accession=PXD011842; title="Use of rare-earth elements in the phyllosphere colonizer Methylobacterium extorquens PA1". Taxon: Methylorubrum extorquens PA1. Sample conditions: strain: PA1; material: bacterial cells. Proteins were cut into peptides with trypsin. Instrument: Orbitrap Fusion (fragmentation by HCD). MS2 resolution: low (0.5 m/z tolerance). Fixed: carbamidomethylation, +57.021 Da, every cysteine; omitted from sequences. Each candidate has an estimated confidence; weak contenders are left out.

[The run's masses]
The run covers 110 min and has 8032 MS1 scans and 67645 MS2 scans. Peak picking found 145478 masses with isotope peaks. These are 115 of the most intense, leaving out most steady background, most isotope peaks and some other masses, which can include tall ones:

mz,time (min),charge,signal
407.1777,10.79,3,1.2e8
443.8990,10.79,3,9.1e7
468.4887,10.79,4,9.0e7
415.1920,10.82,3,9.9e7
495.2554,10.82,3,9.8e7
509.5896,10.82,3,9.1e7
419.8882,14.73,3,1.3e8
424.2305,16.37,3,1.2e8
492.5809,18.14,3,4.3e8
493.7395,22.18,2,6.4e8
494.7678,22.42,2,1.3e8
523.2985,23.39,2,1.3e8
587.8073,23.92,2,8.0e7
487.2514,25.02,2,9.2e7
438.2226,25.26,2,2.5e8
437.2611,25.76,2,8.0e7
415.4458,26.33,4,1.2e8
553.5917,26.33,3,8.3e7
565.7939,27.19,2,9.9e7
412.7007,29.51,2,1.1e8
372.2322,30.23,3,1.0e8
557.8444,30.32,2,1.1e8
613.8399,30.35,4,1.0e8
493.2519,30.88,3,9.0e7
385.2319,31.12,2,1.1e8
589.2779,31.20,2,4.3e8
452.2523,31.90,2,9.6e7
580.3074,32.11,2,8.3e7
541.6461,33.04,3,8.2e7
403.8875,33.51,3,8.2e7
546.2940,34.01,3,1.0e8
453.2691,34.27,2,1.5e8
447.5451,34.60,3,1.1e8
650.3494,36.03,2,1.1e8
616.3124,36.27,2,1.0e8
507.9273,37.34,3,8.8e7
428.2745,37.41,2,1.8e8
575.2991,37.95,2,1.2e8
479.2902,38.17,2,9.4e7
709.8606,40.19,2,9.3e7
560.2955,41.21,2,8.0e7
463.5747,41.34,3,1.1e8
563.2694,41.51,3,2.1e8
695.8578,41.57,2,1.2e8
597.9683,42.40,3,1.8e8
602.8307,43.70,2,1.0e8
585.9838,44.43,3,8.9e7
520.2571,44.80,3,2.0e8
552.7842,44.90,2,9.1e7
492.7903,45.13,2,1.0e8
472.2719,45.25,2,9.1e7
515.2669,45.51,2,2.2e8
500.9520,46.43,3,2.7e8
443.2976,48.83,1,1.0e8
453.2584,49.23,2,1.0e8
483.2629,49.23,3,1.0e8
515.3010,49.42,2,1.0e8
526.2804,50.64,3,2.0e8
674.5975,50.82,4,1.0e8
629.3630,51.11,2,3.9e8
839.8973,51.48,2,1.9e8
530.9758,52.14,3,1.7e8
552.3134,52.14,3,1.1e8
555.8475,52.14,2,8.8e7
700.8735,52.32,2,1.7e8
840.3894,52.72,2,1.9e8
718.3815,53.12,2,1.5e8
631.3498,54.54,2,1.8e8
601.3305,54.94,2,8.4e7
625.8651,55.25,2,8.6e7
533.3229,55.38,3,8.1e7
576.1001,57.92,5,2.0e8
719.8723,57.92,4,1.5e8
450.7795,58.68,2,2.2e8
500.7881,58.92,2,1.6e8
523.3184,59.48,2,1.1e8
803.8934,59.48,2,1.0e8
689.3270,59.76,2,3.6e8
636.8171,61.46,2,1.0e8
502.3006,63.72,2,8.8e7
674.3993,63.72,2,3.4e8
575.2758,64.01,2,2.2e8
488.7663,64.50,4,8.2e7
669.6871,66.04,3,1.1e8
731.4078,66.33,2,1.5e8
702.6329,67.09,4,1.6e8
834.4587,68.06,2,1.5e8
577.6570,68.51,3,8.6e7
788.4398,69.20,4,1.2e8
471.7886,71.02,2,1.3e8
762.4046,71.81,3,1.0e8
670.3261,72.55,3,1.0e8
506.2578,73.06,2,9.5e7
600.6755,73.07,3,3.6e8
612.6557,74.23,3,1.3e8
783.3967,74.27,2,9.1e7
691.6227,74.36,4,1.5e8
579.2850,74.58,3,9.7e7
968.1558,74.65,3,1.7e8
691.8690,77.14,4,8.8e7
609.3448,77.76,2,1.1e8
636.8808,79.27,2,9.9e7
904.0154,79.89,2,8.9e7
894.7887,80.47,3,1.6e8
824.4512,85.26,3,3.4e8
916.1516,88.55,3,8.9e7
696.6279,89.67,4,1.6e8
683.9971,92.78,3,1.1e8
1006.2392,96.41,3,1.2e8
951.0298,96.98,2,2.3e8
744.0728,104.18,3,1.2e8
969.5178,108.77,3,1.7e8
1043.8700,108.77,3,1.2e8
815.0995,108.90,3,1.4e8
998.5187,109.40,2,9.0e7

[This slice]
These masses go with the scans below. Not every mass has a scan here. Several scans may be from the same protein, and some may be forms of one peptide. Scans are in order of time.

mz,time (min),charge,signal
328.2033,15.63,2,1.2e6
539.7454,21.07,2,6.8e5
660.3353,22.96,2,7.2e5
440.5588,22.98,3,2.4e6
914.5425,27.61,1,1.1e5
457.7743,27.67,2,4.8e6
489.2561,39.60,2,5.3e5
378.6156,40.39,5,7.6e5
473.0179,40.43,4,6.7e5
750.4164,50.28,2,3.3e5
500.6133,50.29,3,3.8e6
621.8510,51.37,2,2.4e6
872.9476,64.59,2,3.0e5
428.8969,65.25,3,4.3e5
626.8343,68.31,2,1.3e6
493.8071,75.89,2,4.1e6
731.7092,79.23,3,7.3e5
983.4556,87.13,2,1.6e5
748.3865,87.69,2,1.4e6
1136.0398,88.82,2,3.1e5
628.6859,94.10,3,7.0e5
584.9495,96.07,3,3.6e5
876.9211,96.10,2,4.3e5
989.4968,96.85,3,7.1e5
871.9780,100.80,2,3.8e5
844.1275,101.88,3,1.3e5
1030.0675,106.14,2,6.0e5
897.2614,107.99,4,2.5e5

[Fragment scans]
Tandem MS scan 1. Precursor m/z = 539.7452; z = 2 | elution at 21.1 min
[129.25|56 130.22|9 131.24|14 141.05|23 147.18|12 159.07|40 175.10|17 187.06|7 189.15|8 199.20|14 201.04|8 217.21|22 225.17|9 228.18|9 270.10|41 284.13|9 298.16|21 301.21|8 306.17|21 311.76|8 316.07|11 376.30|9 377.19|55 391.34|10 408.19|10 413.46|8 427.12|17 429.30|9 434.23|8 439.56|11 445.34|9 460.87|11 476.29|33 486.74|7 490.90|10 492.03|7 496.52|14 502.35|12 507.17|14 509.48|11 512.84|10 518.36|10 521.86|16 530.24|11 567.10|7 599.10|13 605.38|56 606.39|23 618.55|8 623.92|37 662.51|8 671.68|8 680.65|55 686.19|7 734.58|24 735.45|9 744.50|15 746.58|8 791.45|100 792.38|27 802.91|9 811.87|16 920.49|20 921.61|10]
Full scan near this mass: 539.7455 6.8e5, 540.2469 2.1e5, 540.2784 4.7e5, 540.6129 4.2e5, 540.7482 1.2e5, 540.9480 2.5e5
ID: ASEGEEVAMR (0.99)
Source protein: enoyl-CoA hydratase (BK022_15555, A0A1S1P2N7, Methylorubrum extorquens)
Marked peaks:
mz,ion
175.10,y1
306.17,y2
377.19,y3
476.29,y4
605.38,y5
791.45,y7
920.49,y8
460.87,y8^2
159.07,b2
141.05,b2-H2O
270.10,b3-H2O
606.39,y5 13C
792.38,y7 13C
921.61,y8 13C

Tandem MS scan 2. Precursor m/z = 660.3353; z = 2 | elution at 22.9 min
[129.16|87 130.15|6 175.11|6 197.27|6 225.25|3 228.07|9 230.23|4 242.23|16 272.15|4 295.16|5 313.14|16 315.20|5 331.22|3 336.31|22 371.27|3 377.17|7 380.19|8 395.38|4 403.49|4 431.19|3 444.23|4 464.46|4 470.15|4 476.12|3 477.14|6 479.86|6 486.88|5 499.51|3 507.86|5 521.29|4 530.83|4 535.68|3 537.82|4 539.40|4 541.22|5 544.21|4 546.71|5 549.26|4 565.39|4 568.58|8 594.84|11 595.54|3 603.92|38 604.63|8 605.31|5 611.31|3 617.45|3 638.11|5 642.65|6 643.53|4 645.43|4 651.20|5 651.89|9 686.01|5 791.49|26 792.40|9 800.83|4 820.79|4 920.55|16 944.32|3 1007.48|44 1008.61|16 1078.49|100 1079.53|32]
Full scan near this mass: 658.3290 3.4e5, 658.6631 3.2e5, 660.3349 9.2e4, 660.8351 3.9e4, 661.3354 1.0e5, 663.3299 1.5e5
Against scan 1, the neutral mass is about 241.18 Da heavier. The peaks in common include that scan's y1, y3, y5, y7 and y8.
ID: LKASEGEEVAMR (0.99)
Source protein: enoyl-CoA hydratase (BK022_15555, A0A1S1P2N7, Methylorubrum extorquens)
Marked peaks:
mz,ion
175.11,y1
377.17,y3
605.31,y5
791.49,y7
920.55,y8
1007.48,y9
1078.49,y10
603.92,y11^2
242.23,b2
313.14,b3
594.84,y11-H2O^2
225.25,b2-NH3
295.16,b3-H2O
792.40,y7 13C
1008.61,y9 13C
1079.53,y10 13C

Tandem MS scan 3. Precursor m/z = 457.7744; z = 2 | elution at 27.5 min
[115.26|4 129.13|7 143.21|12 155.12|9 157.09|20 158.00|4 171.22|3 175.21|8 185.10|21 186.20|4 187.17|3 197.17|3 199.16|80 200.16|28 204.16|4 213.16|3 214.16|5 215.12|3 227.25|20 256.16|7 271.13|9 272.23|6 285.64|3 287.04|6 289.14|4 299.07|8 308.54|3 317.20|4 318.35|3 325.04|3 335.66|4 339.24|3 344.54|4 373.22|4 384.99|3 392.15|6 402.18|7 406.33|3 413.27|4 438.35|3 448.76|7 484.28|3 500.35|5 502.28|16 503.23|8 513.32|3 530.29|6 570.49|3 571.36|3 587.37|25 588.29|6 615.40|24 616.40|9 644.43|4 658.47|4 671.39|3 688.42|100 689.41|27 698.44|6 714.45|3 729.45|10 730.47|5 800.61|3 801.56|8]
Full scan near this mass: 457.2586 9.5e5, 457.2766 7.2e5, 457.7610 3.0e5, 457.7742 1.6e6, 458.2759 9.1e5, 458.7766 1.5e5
ID: LITGQINR (0.99)
Source protein: enoyl-CoA hydratase (BK022_15555, A0A1S1P2N7, Methylorubrum extorquens)
Marked peaks:
mz,ion
175.21,y1
289.14,y2
530.29,y4
587.37,y5
688.42,y6
801.56,y7
227.25,b2
157.09,y1-H2O
271.13,y2-H2O
671.39,y6-NH3
199.16,a2
588.29,y5 13C
689.41,y6 13C

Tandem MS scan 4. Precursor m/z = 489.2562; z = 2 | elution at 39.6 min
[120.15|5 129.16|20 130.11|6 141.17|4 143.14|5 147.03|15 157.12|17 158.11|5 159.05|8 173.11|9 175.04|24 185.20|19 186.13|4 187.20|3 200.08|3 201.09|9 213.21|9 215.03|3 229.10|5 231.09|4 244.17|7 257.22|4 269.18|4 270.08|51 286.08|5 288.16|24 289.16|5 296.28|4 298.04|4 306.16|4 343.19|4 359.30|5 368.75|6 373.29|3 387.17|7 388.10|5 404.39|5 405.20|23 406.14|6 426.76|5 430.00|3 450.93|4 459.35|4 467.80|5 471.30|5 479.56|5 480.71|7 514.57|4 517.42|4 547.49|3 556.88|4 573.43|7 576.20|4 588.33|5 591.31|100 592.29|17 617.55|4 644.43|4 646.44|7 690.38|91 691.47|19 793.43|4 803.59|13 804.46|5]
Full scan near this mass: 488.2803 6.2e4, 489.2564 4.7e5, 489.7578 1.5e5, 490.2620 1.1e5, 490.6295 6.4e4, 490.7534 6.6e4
ID: SSIVWTER (0.99)
Source protein: Putative ubiquinone biosynthesis hydroxylase/monooxygenase (TK0001_3840, A0A2N9AT22, Methylorubrum extorquens)
Marked peaks:
mz,ion
405.20,y3
591.31,y4
690.38,y5
288.16,b3
270.08,b3-H2O
147.03,a2
157.12,b2-H2O or y1-H2O
175.04,b2 or y1
803.59,y6 or b7
159.05,immonium W
406.14,y3 13C
592.29,y4 13C
691.47,y5 13C

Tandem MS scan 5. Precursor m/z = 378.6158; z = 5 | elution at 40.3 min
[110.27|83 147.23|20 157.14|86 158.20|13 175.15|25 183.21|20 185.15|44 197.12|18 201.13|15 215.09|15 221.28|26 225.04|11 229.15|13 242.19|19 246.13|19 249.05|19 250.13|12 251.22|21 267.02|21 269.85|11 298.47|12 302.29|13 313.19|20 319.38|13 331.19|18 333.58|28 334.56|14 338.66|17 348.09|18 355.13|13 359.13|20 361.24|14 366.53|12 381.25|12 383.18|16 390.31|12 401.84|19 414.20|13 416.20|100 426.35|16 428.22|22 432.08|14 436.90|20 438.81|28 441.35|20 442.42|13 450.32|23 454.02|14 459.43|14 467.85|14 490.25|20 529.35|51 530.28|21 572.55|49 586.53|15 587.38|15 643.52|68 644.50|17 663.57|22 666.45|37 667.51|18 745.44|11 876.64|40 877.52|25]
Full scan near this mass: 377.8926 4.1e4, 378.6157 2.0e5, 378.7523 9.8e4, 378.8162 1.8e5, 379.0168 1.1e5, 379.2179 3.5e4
ID: IALEHGPSAHPLHLGLAR (0.99)
Source protein: Putative ubiquinone biosynthesis hydroxylase/monooxygenase (TK0001_3840, A0A2N9AT22, Methylorubrum extorquens)
Marked peaks:
mz,ion
175.15,y1
246.13,y2
416.20,y4
529.35,y5
666.45,y6
390.31,y7^2
876.64,y8
586.53,y11^2
663.57,y13^2
185.15,b2
572.55,b17^3
229.15,y2-NH3
157.14,a2 or y1-H2O
438.81,b9^2 or y8^2
110.27,immonium H
530.28,y5 13C
667.51,y6 13C
877.52,y8 13C

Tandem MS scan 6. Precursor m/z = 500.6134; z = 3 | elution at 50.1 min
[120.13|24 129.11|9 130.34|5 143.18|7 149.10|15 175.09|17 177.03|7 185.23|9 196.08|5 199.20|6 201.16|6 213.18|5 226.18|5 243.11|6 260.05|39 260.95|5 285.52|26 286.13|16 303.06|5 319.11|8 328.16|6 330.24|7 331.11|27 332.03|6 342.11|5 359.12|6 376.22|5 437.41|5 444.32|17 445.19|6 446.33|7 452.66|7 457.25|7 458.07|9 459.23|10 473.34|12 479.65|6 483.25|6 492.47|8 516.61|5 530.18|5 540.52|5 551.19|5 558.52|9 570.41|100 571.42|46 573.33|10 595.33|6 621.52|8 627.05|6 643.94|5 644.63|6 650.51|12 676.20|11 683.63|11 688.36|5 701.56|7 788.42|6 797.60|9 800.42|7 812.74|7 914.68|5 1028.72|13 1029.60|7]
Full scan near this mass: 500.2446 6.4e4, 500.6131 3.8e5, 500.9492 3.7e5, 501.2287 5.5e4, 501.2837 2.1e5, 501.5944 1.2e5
ID: MQVIDTEIPAVKR (0.99)
Source protein: dTDP-4-dehydrorhamnose 3,5-epimerase (rfbC, A0AAX3WLI8, Methylorubrum extorquens)
Marked peaks:
mz,ion
175.09,y1
473.34,y4
570.41,y5
683.63,y6
1028.72,y9
260.05,b2
359.12,b3
688.36,b6
676.20,y12-H2O^2
243.11,b2-NH3
331.11,a3
444.32,a4
286.13,y2-NH3 or y5^2
1029.60,y9 13C

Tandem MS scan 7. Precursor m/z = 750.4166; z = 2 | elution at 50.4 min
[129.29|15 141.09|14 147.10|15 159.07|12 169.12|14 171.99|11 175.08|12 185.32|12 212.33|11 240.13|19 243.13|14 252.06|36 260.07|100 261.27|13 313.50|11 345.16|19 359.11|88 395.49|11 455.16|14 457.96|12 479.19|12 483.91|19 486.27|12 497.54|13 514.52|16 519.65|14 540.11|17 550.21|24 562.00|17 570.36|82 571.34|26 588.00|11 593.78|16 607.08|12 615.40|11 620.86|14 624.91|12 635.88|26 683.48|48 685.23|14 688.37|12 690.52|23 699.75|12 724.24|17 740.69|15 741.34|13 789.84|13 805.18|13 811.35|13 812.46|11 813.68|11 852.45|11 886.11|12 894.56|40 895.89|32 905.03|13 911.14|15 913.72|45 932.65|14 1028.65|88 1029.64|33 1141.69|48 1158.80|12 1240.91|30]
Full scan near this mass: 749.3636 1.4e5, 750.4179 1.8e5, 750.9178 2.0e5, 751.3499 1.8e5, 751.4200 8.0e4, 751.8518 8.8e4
Same neutral mass as scan 6, in a different charge state and at about the same time. Shared peaks include that scan's b2, b3, b6, y1, y5, y6 and y9.
ID: MQVIDTEIPAVKR (0.99)
Source protein: dTDP-4-dehydrorhamnose 3,5-epimerase (rfbC, A0AAX3WLI8, Methylorubrum extorquens)
Marked peaks:
mz,ion
175.08,y1
570.36,y5
683.48,y6
913.72,y8
1028.65,y9
1141.69,y10
1240.91,y11
620.86,y11^2
685.23,y12^2
260.07,b2
359.11,b3
688.37,b6
243.13,b2-NH3
455.16,b4-NH3 or y4-H2O
741.34,precursor-H2O^2
571.34,y5 13C
1029.64,y9 13C

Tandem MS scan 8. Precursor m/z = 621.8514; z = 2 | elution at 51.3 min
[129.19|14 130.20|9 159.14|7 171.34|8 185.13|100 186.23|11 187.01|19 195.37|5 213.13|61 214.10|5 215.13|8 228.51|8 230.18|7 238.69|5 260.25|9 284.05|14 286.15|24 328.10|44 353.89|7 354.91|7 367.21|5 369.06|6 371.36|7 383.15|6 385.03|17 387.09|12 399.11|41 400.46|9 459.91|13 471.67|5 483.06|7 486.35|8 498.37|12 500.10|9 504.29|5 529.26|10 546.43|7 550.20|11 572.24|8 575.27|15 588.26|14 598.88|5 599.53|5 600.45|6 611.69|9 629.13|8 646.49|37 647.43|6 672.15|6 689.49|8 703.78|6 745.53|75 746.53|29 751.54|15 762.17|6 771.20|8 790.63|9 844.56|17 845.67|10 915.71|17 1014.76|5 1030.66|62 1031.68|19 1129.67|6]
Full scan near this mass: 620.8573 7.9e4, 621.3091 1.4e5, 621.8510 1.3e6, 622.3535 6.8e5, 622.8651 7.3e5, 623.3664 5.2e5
ID: IVDAVVADEAIK (0.99)
Source protein: enoyl-CoA hydratase (BK022_15555, A0A1S1P2N7, Methylorubrum extorquens)
Marked peaks:
mz,ion
260.25,y2
575.27,y5
646.49,y6
745.53,y7
844.56,y8
915.71,y9
1030.66,y10
1129.67,y11
213.13,b2
328.10,b3
399.11,b4
498.37,b5
129.19,y1-H2O
195.37,b2-H2O
185.13,a2
371.36,a4
647.43,y6 13C
746.53,y7 13C
845.67,y8 13C
1031.68,y10 13C

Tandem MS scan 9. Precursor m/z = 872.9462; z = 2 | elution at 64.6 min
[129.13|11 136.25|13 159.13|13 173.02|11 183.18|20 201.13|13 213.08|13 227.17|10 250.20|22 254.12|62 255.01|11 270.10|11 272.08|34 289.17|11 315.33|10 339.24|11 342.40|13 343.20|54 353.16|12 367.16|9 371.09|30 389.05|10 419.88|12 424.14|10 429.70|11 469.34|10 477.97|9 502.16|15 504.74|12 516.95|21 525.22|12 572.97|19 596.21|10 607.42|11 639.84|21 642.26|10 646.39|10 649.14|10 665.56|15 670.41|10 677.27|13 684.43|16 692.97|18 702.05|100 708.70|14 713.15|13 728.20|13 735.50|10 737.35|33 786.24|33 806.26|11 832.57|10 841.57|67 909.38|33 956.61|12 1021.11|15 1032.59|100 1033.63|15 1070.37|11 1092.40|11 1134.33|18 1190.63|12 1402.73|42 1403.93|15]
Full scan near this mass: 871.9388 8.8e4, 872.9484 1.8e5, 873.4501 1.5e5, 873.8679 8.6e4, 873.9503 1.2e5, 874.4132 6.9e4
ID: VTAAPDGTPEAAFLASAR (0.90)
Source protein: Extensin-like C-terminal domain-containing protein (TK0001_6042, A0A2N9AZ50, Methylorubrum extorquens)
Marked peaks:
mz,ion
735.50,y7
1032.59,y10
516.95,y10^2
1190.63,y12
1402.73,y14
702.05,y14^2
737.35,y15^2
201.13,b2
272.08,b3
343.20,b4
646.39,y6-H2O
183.18,b2-H2O
254.12,b3-H2O
1033.63,y10 13C

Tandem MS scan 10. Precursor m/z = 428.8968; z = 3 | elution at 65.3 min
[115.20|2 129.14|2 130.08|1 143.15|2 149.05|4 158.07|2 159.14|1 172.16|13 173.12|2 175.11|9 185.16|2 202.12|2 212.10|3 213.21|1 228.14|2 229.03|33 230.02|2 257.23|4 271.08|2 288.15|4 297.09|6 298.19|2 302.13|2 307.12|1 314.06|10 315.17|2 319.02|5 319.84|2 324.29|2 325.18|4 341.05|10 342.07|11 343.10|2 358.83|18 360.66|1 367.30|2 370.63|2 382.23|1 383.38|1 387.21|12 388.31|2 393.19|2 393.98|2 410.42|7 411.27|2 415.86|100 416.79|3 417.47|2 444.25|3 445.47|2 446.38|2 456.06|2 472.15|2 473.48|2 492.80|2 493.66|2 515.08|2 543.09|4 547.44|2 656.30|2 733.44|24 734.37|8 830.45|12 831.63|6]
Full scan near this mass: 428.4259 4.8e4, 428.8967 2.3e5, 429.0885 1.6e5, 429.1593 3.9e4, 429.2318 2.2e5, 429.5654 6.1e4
ID: not identified

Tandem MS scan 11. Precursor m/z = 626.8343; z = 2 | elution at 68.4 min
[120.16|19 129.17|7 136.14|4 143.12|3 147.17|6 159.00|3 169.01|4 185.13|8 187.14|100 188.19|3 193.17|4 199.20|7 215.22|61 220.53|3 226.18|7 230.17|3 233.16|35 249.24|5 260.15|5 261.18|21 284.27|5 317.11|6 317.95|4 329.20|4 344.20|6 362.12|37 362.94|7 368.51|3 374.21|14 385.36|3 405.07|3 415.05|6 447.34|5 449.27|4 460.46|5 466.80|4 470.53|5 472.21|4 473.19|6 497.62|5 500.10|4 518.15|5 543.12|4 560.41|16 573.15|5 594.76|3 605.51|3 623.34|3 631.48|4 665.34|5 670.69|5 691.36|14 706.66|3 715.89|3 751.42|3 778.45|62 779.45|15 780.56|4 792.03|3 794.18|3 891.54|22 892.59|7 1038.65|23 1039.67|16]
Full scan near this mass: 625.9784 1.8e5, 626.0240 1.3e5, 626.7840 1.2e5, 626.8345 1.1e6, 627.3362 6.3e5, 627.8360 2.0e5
ID: TLFISMGEINK (0.99)
Source protein: enoyl-CoA hydratase (BK022_15555, A0A1S1P2N7, Methylorubrum extorquens)
Marked peaks:
mz,ion
147.17,y1
261.18,y2
374.21,y3
560.41,y5
691.36,y6
778.45,y7
891.54,y8
1038.65,y9
215.22,b2
362.12,b3
129.17,y1-H2O
344.20,b3-H2O
187.14,a2
447.34,a4
120.16,immonium F
362.94,b3 13C
779.45,y7 13C
892.59,y8 13C
1039.67,y9 13C

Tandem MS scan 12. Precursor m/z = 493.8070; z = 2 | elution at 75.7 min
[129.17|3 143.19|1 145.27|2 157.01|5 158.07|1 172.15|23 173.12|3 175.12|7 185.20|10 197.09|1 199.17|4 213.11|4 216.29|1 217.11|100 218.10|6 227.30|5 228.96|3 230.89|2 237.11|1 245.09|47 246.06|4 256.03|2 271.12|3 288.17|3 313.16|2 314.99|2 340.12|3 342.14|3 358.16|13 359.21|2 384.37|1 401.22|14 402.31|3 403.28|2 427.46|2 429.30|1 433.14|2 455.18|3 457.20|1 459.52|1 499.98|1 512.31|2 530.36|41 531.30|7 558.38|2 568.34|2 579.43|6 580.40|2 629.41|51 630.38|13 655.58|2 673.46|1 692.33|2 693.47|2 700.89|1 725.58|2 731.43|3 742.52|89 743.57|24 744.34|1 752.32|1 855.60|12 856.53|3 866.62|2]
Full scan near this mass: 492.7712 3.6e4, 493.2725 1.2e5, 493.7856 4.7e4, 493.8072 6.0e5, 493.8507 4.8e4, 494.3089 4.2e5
ID: MLLVEIIR (0.99)
Source protein: enoyl-CoA hydratase (BK022_15555, A0A1S1P2N7, Methylorubrum extorquens)
Marked peaks:
mz,ion
175.12,y1
288.17,y2
401.22,y3
530.36,y4
629.41,y5
742.52,y6
855.60,y7
245.09,b2
358.16,b3
271.12,y2-NH3
340.12,b3-H2O
568.34,b5-H2O
217.11,a2
359.21,b3 13C
402.31,y3 13C
531.30,y4 13C
630.38,y5 13C
743.57,y6 13C
856.53,y7 13C

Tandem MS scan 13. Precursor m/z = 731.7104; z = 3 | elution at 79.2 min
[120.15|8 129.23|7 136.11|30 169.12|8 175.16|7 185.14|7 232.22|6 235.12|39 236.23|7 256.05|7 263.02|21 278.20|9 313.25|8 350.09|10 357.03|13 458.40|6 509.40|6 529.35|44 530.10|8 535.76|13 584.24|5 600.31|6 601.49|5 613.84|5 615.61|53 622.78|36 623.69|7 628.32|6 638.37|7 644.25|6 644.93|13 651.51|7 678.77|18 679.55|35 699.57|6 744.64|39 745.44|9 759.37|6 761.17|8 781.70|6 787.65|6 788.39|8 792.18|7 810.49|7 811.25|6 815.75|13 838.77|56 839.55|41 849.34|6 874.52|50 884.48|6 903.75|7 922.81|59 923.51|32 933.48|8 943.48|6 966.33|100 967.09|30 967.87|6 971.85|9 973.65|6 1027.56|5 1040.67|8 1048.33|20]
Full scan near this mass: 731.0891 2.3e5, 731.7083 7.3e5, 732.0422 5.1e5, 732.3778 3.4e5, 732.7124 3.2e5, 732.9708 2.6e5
ID: VYSPAGMMIWPPANAIYRR (0.99)
Source protein: enoyl-CoA hydratase (BK022_15555, A0A1S1P2N7, Methylorubrum extorquens)
Marked peaks:
mz,ion
175.16,y1
529.35,y9^2
622.78,y10^2
678.77,y11^2
744.64,y12^2
838.77,y14^2
615.61,y16^3
966.33,y17^2
263.02,b2
350.09,b3
313.25,y2-H2O
943.48,y8-NH3
235.12,a2
922.81,y16^2 or b17-H2O^2
136.11,immonium Y

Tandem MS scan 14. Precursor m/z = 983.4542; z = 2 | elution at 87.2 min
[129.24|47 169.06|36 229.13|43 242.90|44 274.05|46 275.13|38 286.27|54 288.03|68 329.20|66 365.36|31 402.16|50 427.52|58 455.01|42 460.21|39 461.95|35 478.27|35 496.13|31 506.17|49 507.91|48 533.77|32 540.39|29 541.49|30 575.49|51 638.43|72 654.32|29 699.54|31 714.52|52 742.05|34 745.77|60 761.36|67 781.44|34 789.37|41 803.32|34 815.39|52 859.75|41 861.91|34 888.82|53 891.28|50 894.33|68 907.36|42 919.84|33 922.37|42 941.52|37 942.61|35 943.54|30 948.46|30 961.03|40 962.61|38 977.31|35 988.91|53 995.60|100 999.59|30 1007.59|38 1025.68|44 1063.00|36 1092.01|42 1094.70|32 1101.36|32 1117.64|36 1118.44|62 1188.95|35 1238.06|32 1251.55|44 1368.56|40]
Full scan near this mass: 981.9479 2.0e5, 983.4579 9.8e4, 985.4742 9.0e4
ID: FETDADGIALATWDMPGR (0.90)
Source protein: enoyl-CoA hydratase (BK022_15555, A0A1S1P2N7, Methylorubrum extorquens)
Marked peaks:
mz,ion
329.20,y3
460.21,y4
575.49,y5
761.36,y6
1117.64,y10

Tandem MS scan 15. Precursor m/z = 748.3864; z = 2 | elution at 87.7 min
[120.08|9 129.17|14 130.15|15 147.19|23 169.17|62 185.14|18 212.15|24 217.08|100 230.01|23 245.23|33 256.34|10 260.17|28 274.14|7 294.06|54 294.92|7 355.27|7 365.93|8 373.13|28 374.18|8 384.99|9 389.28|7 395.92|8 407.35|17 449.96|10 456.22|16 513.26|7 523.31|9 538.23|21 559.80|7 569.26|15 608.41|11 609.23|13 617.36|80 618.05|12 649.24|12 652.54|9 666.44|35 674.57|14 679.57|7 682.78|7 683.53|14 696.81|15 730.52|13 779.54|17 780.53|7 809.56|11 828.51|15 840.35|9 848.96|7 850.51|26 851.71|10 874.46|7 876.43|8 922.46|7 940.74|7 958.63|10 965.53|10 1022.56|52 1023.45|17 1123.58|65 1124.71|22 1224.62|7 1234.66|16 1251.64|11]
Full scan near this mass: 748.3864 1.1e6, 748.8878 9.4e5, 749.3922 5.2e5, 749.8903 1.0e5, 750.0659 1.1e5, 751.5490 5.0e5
ID: LMQTGDALQMLFK (0.99)
Source protein: enoyl-CoA hydratase (BK022_15555, A0A1S1P2N7, Methylorubrum extorquens)
Marked peaks:
mz,ion
147.19,y1
294.06,y2
407.35,y3
538.23,y4
666.44,y5
779.54,y6
850.51,y7
965.53,y8
1022.56,y9
1123.58,y10
1251.64,y11
245.23,b2
373.13,b3
958.63,b9
129.17,y1-H2O
130.15,y1-NH3
389.28,y3-H2O
1234.66,y11-NH3
617.36,y11-H2O^2
682.78,y12-H2O^2
355.27,b3-H2O
456.22,b4-H2O
513.26,b5-H2O
217.08,a2
120.08,immonium F
374.18,b3 13C
780.53,y6 13C
851.71,y7 13C
1023.45,y9 13C
1124.71,y10 13C

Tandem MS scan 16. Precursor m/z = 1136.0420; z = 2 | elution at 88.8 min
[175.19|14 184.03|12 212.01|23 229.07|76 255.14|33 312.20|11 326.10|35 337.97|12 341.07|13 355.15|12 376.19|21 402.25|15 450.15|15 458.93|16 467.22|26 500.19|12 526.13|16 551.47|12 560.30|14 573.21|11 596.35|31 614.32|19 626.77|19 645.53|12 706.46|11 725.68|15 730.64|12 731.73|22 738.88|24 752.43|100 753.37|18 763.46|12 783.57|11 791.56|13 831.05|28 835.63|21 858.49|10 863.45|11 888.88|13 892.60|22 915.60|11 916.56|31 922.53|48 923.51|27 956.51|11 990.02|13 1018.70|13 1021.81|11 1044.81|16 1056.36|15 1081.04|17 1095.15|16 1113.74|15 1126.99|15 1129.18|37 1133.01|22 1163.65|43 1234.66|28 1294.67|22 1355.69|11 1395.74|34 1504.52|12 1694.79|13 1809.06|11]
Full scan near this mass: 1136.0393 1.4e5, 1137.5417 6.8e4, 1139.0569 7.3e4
ID: NNFSGGADLTMLQGLGVEYER (0.99)
Source protein: enoyl-CoA hydratase (BK022_15555, A0A1S1P2N7, Methylorubrum extorquens)
Marked peaks:
mz,ion
175.19,y1
467.22,y3
596.35,y4
752.43,y6
922.53,y8
1163.65,y10
1294.67,y11
1395.74,y12
1694.79,y15
1809.06,y17
229.07,b2
376.19,b3
763.46,b8
450.15,y3-NH3
212.01,b2-NH3
560.30,b6-NH3
858.49,b9-H2O
1126.99,precursor-H2O^2
753.37,y6 13C
923.51,y8 13C

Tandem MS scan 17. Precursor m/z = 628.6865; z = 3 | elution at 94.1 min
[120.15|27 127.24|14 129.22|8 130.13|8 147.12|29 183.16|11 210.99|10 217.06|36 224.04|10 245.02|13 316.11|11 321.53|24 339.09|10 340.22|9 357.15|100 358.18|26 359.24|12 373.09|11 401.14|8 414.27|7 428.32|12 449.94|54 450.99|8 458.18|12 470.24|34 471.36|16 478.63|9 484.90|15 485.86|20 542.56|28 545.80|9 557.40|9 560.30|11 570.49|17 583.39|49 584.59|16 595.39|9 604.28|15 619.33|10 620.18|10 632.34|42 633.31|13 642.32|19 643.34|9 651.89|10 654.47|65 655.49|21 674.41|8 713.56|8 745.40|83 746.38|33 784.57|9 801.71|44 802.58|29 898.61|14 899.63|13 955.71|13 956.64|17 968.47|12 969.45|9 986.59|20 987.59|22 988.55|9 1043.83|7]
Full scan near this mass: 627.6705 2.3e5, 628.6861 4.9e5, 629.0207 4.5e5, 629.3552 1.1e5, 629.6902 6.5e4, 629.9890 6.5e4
ID: AFEHFLPSGPFAILPLK (0.99)
Source protein: Putative ubiquinone biosynthesis hydroxylase/monooxygenase (TK0001_3840, A0A2N9AT22, Methylorubrum extorquens)
Marked peaks:
mz,ion
147.12,y1
357.15,y3
470.24,y4
583.39,y5
654.47,y6
801.71,y7
401.14,y7^2
898.61,y8
449.94,y8^2
955.71,y9
478.63,y9^2
570.49,y11^2
632.34,b5
745.40,b6
986.59,b9
542.56,b10^2
129.22,y1-H2O
968.47,b9-H2O
484.90,b9-H2O^2
642.32,b12-H2O^2
604.28,a5
120.15,immonium F
358.18,y3 13C
633.31,b5 13C
655.49,y6 13C
746.38,b6 13C
802.58,y7 13C
969.45,b9-H2O 13C

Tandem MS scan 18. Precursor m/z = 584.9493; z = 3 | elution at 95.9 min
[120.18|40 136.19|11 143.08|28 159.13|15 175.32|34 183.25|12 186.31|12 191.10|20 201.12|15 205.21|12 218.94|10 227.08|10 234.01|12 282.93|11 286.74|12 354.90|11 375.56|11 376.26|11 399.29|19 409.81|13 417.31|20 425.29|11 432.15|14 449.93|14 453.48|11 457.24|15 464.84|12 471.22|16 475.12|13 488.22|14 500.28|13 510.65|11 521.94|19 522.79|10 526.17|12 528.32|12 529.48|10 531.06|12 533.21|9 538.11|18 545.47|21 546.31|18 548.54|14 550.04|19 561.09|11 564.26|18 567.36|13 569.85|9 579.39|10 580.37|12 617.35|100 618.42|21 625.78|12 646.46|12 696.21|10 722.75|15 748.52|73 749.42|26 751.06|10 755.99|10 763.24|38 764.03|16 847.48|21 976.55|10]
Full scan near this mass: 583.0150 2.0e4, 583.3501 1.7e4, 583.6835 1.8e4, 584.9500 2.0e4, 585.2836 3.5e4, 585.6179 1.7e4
ID: SMNVITMEVMAELER (0.99)
Source protein: enoyl-CoA hydratase (BK022_15555, A0A1S1P2N7, Methylorubrum extorquens)
Marked peaks:
mz,ion
175.32,y1
417.31,y3
546.31,y4
617.35,y5
748.52,y6
847.48,y7
976.55,y8
432.15,b4
646.46,b6
399.29,y3-H2O
201.12,b2-H2O
191.10,a2
528.32,b5-NH3 or y4-H2O
545.47,b5 or y9-H2O^2
618.42,y5 13C
749.42,y6 13C

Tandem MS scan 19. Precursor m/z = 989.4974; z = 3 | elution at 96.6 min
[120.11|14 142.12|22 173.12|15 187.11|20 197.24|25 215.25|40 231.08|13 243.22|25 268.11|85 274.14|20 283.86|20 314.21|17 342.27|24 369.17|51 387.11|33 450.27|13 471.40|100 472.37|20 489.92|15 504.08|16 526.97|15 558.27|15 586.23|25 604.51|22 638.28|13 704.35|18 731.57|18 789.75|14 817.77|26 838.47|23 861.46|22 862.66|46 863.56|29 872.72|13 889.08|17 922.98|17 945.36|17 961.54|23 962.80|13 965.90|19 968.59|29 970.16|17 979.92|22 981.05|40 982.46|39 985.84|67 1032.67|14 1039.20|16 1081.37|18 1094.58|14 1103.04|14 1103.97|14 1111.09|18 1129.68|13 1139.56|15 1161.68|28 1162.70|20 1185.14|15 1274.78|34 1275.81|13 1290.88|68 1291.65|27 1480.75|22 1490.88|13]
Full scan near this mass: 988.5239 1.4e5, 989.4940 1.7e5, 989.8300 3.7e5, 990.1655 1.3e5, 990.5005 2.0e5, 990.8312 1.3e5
ID: ITATPDYGALSDCDLVIEAVFEDPKVK (0.99)
Source protein: a variant or close relative of enoyl-CoA hydratase (BK022_15555, A0A1S1P2N7, Methylorubrum extorquens)
Marked peaks:
mz,ion
471.40,y4
586.23,y5
862.66,y7
961.54,y8
1032.67,y9
1161.68,y10
1274.78,y11
982.46,y17^2
1039.20,y18^2
1103.04,y20^2
1290.88,y23^2
215.25,b2
387.11,b4
1480.75,b14
197.24,b2-H2O
268.11,b3-H2O
369.17,b4-H2O
187.11,a2
120.11,immonium F
472.37,y4 13C
863.56,y7 13C
1162.70,y10 13C
1275.81,y11 13C

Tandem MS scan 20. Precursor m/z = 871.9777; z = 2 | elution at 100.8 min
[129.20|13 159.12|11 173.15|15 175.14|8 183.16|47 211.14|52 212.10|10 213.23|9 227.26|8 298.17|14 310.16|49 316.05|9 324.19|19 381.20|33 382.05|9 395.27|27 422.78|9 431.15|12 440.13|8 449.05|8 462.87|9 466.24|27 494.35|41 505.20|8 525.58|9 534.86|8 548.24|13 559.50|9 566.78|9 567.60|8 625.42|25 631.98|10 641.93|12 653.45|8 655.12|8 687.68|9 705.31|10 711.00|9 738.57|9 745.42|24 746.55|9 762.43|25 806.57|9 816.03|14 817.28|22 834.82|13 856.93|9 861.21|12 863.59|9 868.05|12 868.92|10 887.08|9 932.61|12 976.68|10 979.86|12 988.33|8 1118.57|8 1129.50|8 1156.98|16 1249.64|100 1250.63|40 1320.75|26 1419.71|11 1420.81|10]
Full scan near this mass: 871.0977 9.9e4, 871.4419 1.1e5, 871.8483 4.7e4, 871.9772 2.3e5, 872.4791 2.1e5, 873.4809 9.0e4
ID: LPIVAPEYDWASLIR (0.99)
Source protein: cellulase (TK0001_4697, A0A2N9AVD0, Methylorubrum extorquens)
Marked peaks:
mz,ion
175.14,y1
559.50,y5
745.42,y6
1249.64,y10
625.42,y10^2
1320.75,y11
1419.71,y12
211.14,b2
324.19,b3
494.35,b5
183.16,a2
395.27,a4
466.24,a5
159.12,immonium W
746.55,y6 13C
1250.63,y10 13C
1420.81,y12 13C

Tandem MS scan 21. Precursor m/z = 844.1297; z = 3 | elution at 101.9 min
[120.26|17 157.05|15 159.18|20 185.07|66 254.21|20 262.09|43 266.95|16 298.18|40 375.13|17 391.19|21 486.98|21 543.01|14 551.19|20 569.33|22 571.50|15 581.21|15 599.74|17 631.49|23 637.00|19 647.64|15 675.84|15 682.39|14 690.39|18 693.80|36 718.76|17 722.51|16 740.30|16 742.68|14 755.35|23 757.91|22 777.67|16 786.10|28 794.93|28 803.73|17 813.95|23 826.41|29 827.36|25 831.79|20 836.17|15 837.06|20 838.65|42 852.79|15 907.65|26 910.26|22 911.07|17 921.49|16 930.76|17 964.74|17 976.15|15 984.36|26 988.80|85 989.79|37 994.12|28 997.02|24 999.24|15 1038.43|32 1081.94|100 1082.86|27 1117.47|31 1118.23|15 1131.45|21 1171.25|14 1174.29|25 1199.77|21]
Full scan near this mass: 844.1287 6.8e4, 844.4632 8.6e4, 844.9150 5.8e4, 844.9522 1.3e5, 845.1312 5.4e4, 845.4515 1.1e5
ID: AILASVYEGLQLPMDLGLRVESR (0.99)
Source protein: enoyl-CoA hydratase (BK022_15555, A0A1S1P2N7, Methylorubrum extorquens)
Marked peaks:
mz,ion
262.09,y2
391.19,y3
637.00,y11^2
693.80,y12^2
757.91,y13^2
813.95,y14^2
988.80,y17^2
1038.43,y18^2
1081.94,y19^2
1117.47,y20^2
185.07,b2
298.18,b3
690.39,a7
157.05,a2 or y1-H2O

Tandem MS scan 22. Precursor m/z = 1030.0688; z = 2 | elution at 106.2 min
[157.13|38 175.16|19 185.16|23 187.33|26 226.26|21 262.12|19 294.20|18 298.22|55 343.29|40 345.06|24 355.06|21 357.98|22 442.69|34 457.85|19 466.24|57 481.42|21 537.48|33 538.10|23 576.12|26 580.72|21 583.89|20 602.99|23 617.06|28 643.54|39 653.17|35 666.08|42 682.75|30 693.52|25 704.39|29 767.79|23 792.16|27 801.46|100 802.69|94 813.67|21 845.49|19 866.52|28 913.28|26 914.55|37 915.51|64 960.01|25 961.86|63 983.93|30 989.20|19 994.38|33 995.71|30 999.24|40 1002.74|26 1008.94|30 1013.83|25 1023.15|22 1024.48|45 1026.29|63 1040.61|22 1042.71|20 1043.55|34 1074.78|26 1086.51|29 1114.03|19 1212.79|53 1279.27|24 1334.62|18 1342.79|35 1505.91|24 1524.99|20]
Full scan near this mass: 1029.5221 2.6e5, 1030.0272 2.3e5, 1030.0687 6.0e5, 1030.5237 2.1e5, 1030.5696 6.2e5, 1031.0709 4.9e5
ID: AILASVYEGLQLPMDLGLR (0.99)
Source protein: enoyl-CoA hydratase (BK022_15555, A0A1S1P2N7, Methylorubrum extorquens)
Marked peaks:
mz,ion
175.16,y1
345.06,y3
704.39,y6
801.46,y7
914.55,y8
1042.71,y9
1212.79,y11
994.38,y18^2
185.16,b2
298.22,b3
537.48,b6-H2O
157.13,a2

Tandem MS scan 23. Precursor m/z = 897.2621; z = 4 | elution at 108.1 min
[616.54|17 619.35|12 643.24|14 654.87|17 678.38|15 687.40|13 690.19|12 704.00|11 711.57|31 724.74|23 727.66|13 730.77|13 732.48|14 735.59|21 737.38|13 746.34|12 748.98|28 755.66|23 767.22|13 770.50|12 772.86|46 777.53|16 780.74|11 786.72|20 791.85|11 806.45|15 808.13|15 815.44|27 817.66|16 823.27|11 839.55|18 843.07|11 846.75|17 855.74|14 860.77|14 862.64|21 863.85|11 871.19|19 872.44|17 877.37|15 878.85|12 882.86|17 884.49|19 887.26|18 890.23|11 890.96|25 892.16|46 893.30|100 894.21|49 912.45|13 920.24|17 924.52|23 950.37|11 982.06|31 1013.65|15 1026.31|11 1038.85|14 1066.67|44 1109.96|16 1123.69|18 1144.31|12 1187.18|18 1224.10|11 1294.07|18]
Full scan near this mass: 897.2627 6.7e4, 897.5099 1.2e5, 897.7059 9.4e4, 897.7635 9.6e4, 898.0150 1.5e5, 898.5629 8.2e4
ID: LALLGDAAHVIHPLAGQGLNLGLAGAAALAEAVTGALR (0.90)
Source protein: Putative ubiquinone biosynthesis hydroxylase/monooxygenase (TK0001_3840, A0A2N9AT22, Methylorubrum extorquens)
Marked peaks:
mz,ion
616.54,y6
687.40,y7
1066.67,b22^2
772.86,b24^3
1187.18,b25^2
1294.07,b28^2
654.87,b13^2 or b20^3
711.57,b14^2 or b22^3
924.52,b19^2 or b30^3

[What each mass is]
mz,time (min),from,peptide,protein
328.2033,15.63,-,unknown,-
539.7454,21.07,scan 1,ASEGEEVAMR,enoyl-CoA hydratase (A0A1S1P2N7)
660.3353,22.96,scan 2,LKASEGEEVAMR,enoyl-CoA hydratase (A0A1S1P2N7)
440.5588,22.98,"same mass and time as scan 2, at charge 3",LKASEGEEVAMR,enoyl-CoA hydratase (A0A1S1P2N7)
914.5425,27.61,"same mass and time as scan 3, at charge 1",LITGQINR,enoyl-CoA hydratase (A0A1S1P2N7)
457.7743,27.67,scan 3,LITGQINR,enoyl-CoA hydratase (A0A1S1P2N7)
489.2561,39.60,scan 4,SSIVWTER,Putative ubiquinone biosynthesis hydroxylase/monooxygenase (A0A2N9AT22)
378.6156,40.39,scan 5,IALEHGPSAHPLHLGLAR,Putative ubiquinone biosynthesis hydroxylase/monooxygenase (A0A2N9AT22)
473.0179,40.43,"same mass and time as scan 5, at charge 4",IALEHGPSAHPLHLGLAR,Putative ubiquinone biosynthesis hydroxylase/monooxygenase (A0A2N9AT22)
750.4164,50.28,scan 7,MQVIDTEIPAVKR,rfbC
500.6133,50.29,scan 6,MQVIDTEIPAVKR,rfbC
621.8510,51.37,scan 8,IVDAVVADEAIK,enoyl-CoA hydratase (A0A1S1P2N7)
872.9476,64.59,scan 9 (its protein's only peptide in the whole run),VTAAPDGTPEAAFLASAR,Extensin-like C-terminal domain-containing protein (A0A2N9AZ50) (rests on one peptide)
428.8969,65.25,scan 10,unknown,-
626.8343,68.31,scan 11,TLFISMGEINK,enoyl-CoA hydratase (A0A1S1P2N7)
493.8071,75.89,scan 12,MLLVEIIR,enoyl-CoA hydratase (A0A1S1P2N7)
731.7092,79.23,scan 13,VYSPAGMMIWPPANAIYRR,enoyl-CoA hydratase (A0A1S1P2N7)
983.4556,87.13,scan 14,FETDADGIALATWDMPGR,enoyl-CoA hydratase (A0A1S1P2N7)
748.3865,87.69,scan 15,LMQTGDALQMLFK,enoyl-CoA hydratase (A0A1S1P2N7)
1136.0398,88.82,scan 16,NNFSGGADLTMLQGLGVEYER,enoyl-CoA hydratase (A0A1S1P2N7)
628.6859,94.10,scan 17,AFEHFLPSGPFAILPLK,Putative ubiquinone biosynthesis hydroxylase/monooxygenase (A0A2N9AT22)
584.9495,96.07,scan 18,SMNVITMEVMAELER,enoyl-CoA hydratase (A0A1S1P2N7)
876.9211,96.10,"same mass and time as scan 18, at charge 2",SMNVITMEVMAELER,enoyl-CoA hydratase (A0A1S1P2N7)
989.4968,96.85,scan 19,ITATPDYGALSDCDLVIEAVFEDPKVK,a variant or close relative of enoyl-CoA hydratase (A0A1S1P2N7)
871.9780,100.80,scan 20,LPIVAPEYDWASLIR,cellulase (A0A2N9AVD0)
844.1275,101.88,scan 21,AILASVYEGLQLPMDLGLRVESR,enoyl-CoA hydratase (A0A1S1P2N7)
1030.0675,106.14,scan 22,AILASVYEGLQLPMDLGLR,enoyl-CoA hydratase (A0A1S1P2N7)
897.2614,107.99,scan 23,LALLGDAAHVIHPLAGQGLNLGLAGAAALAEAVTGALR,Putative ubiquinone biosynthesis hydroxylase/monooxygenase (A0A2N9AT22)

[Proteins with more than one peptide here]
- Scans 1, 2, 3, 8, 11, 12, 13, 14, 15, 16, 18, 19, 21 and 22: 14 peptides of enoyl-CoA hydratase (BK022_15555, A0A1S1P2N7, Methylorubrum extorquens) or of its close relatives.
- Scans 4, 5, 17 and 23: 4 peptides of Putative ubiquinone biosynthesis hydroxylase/monooxygenase (TK0001_3840, A0A2N9AT22, Methylorubrum extorquens). These scans cover residues 219-235, 244-251, 281-298 and 305-342 of its 426 residues.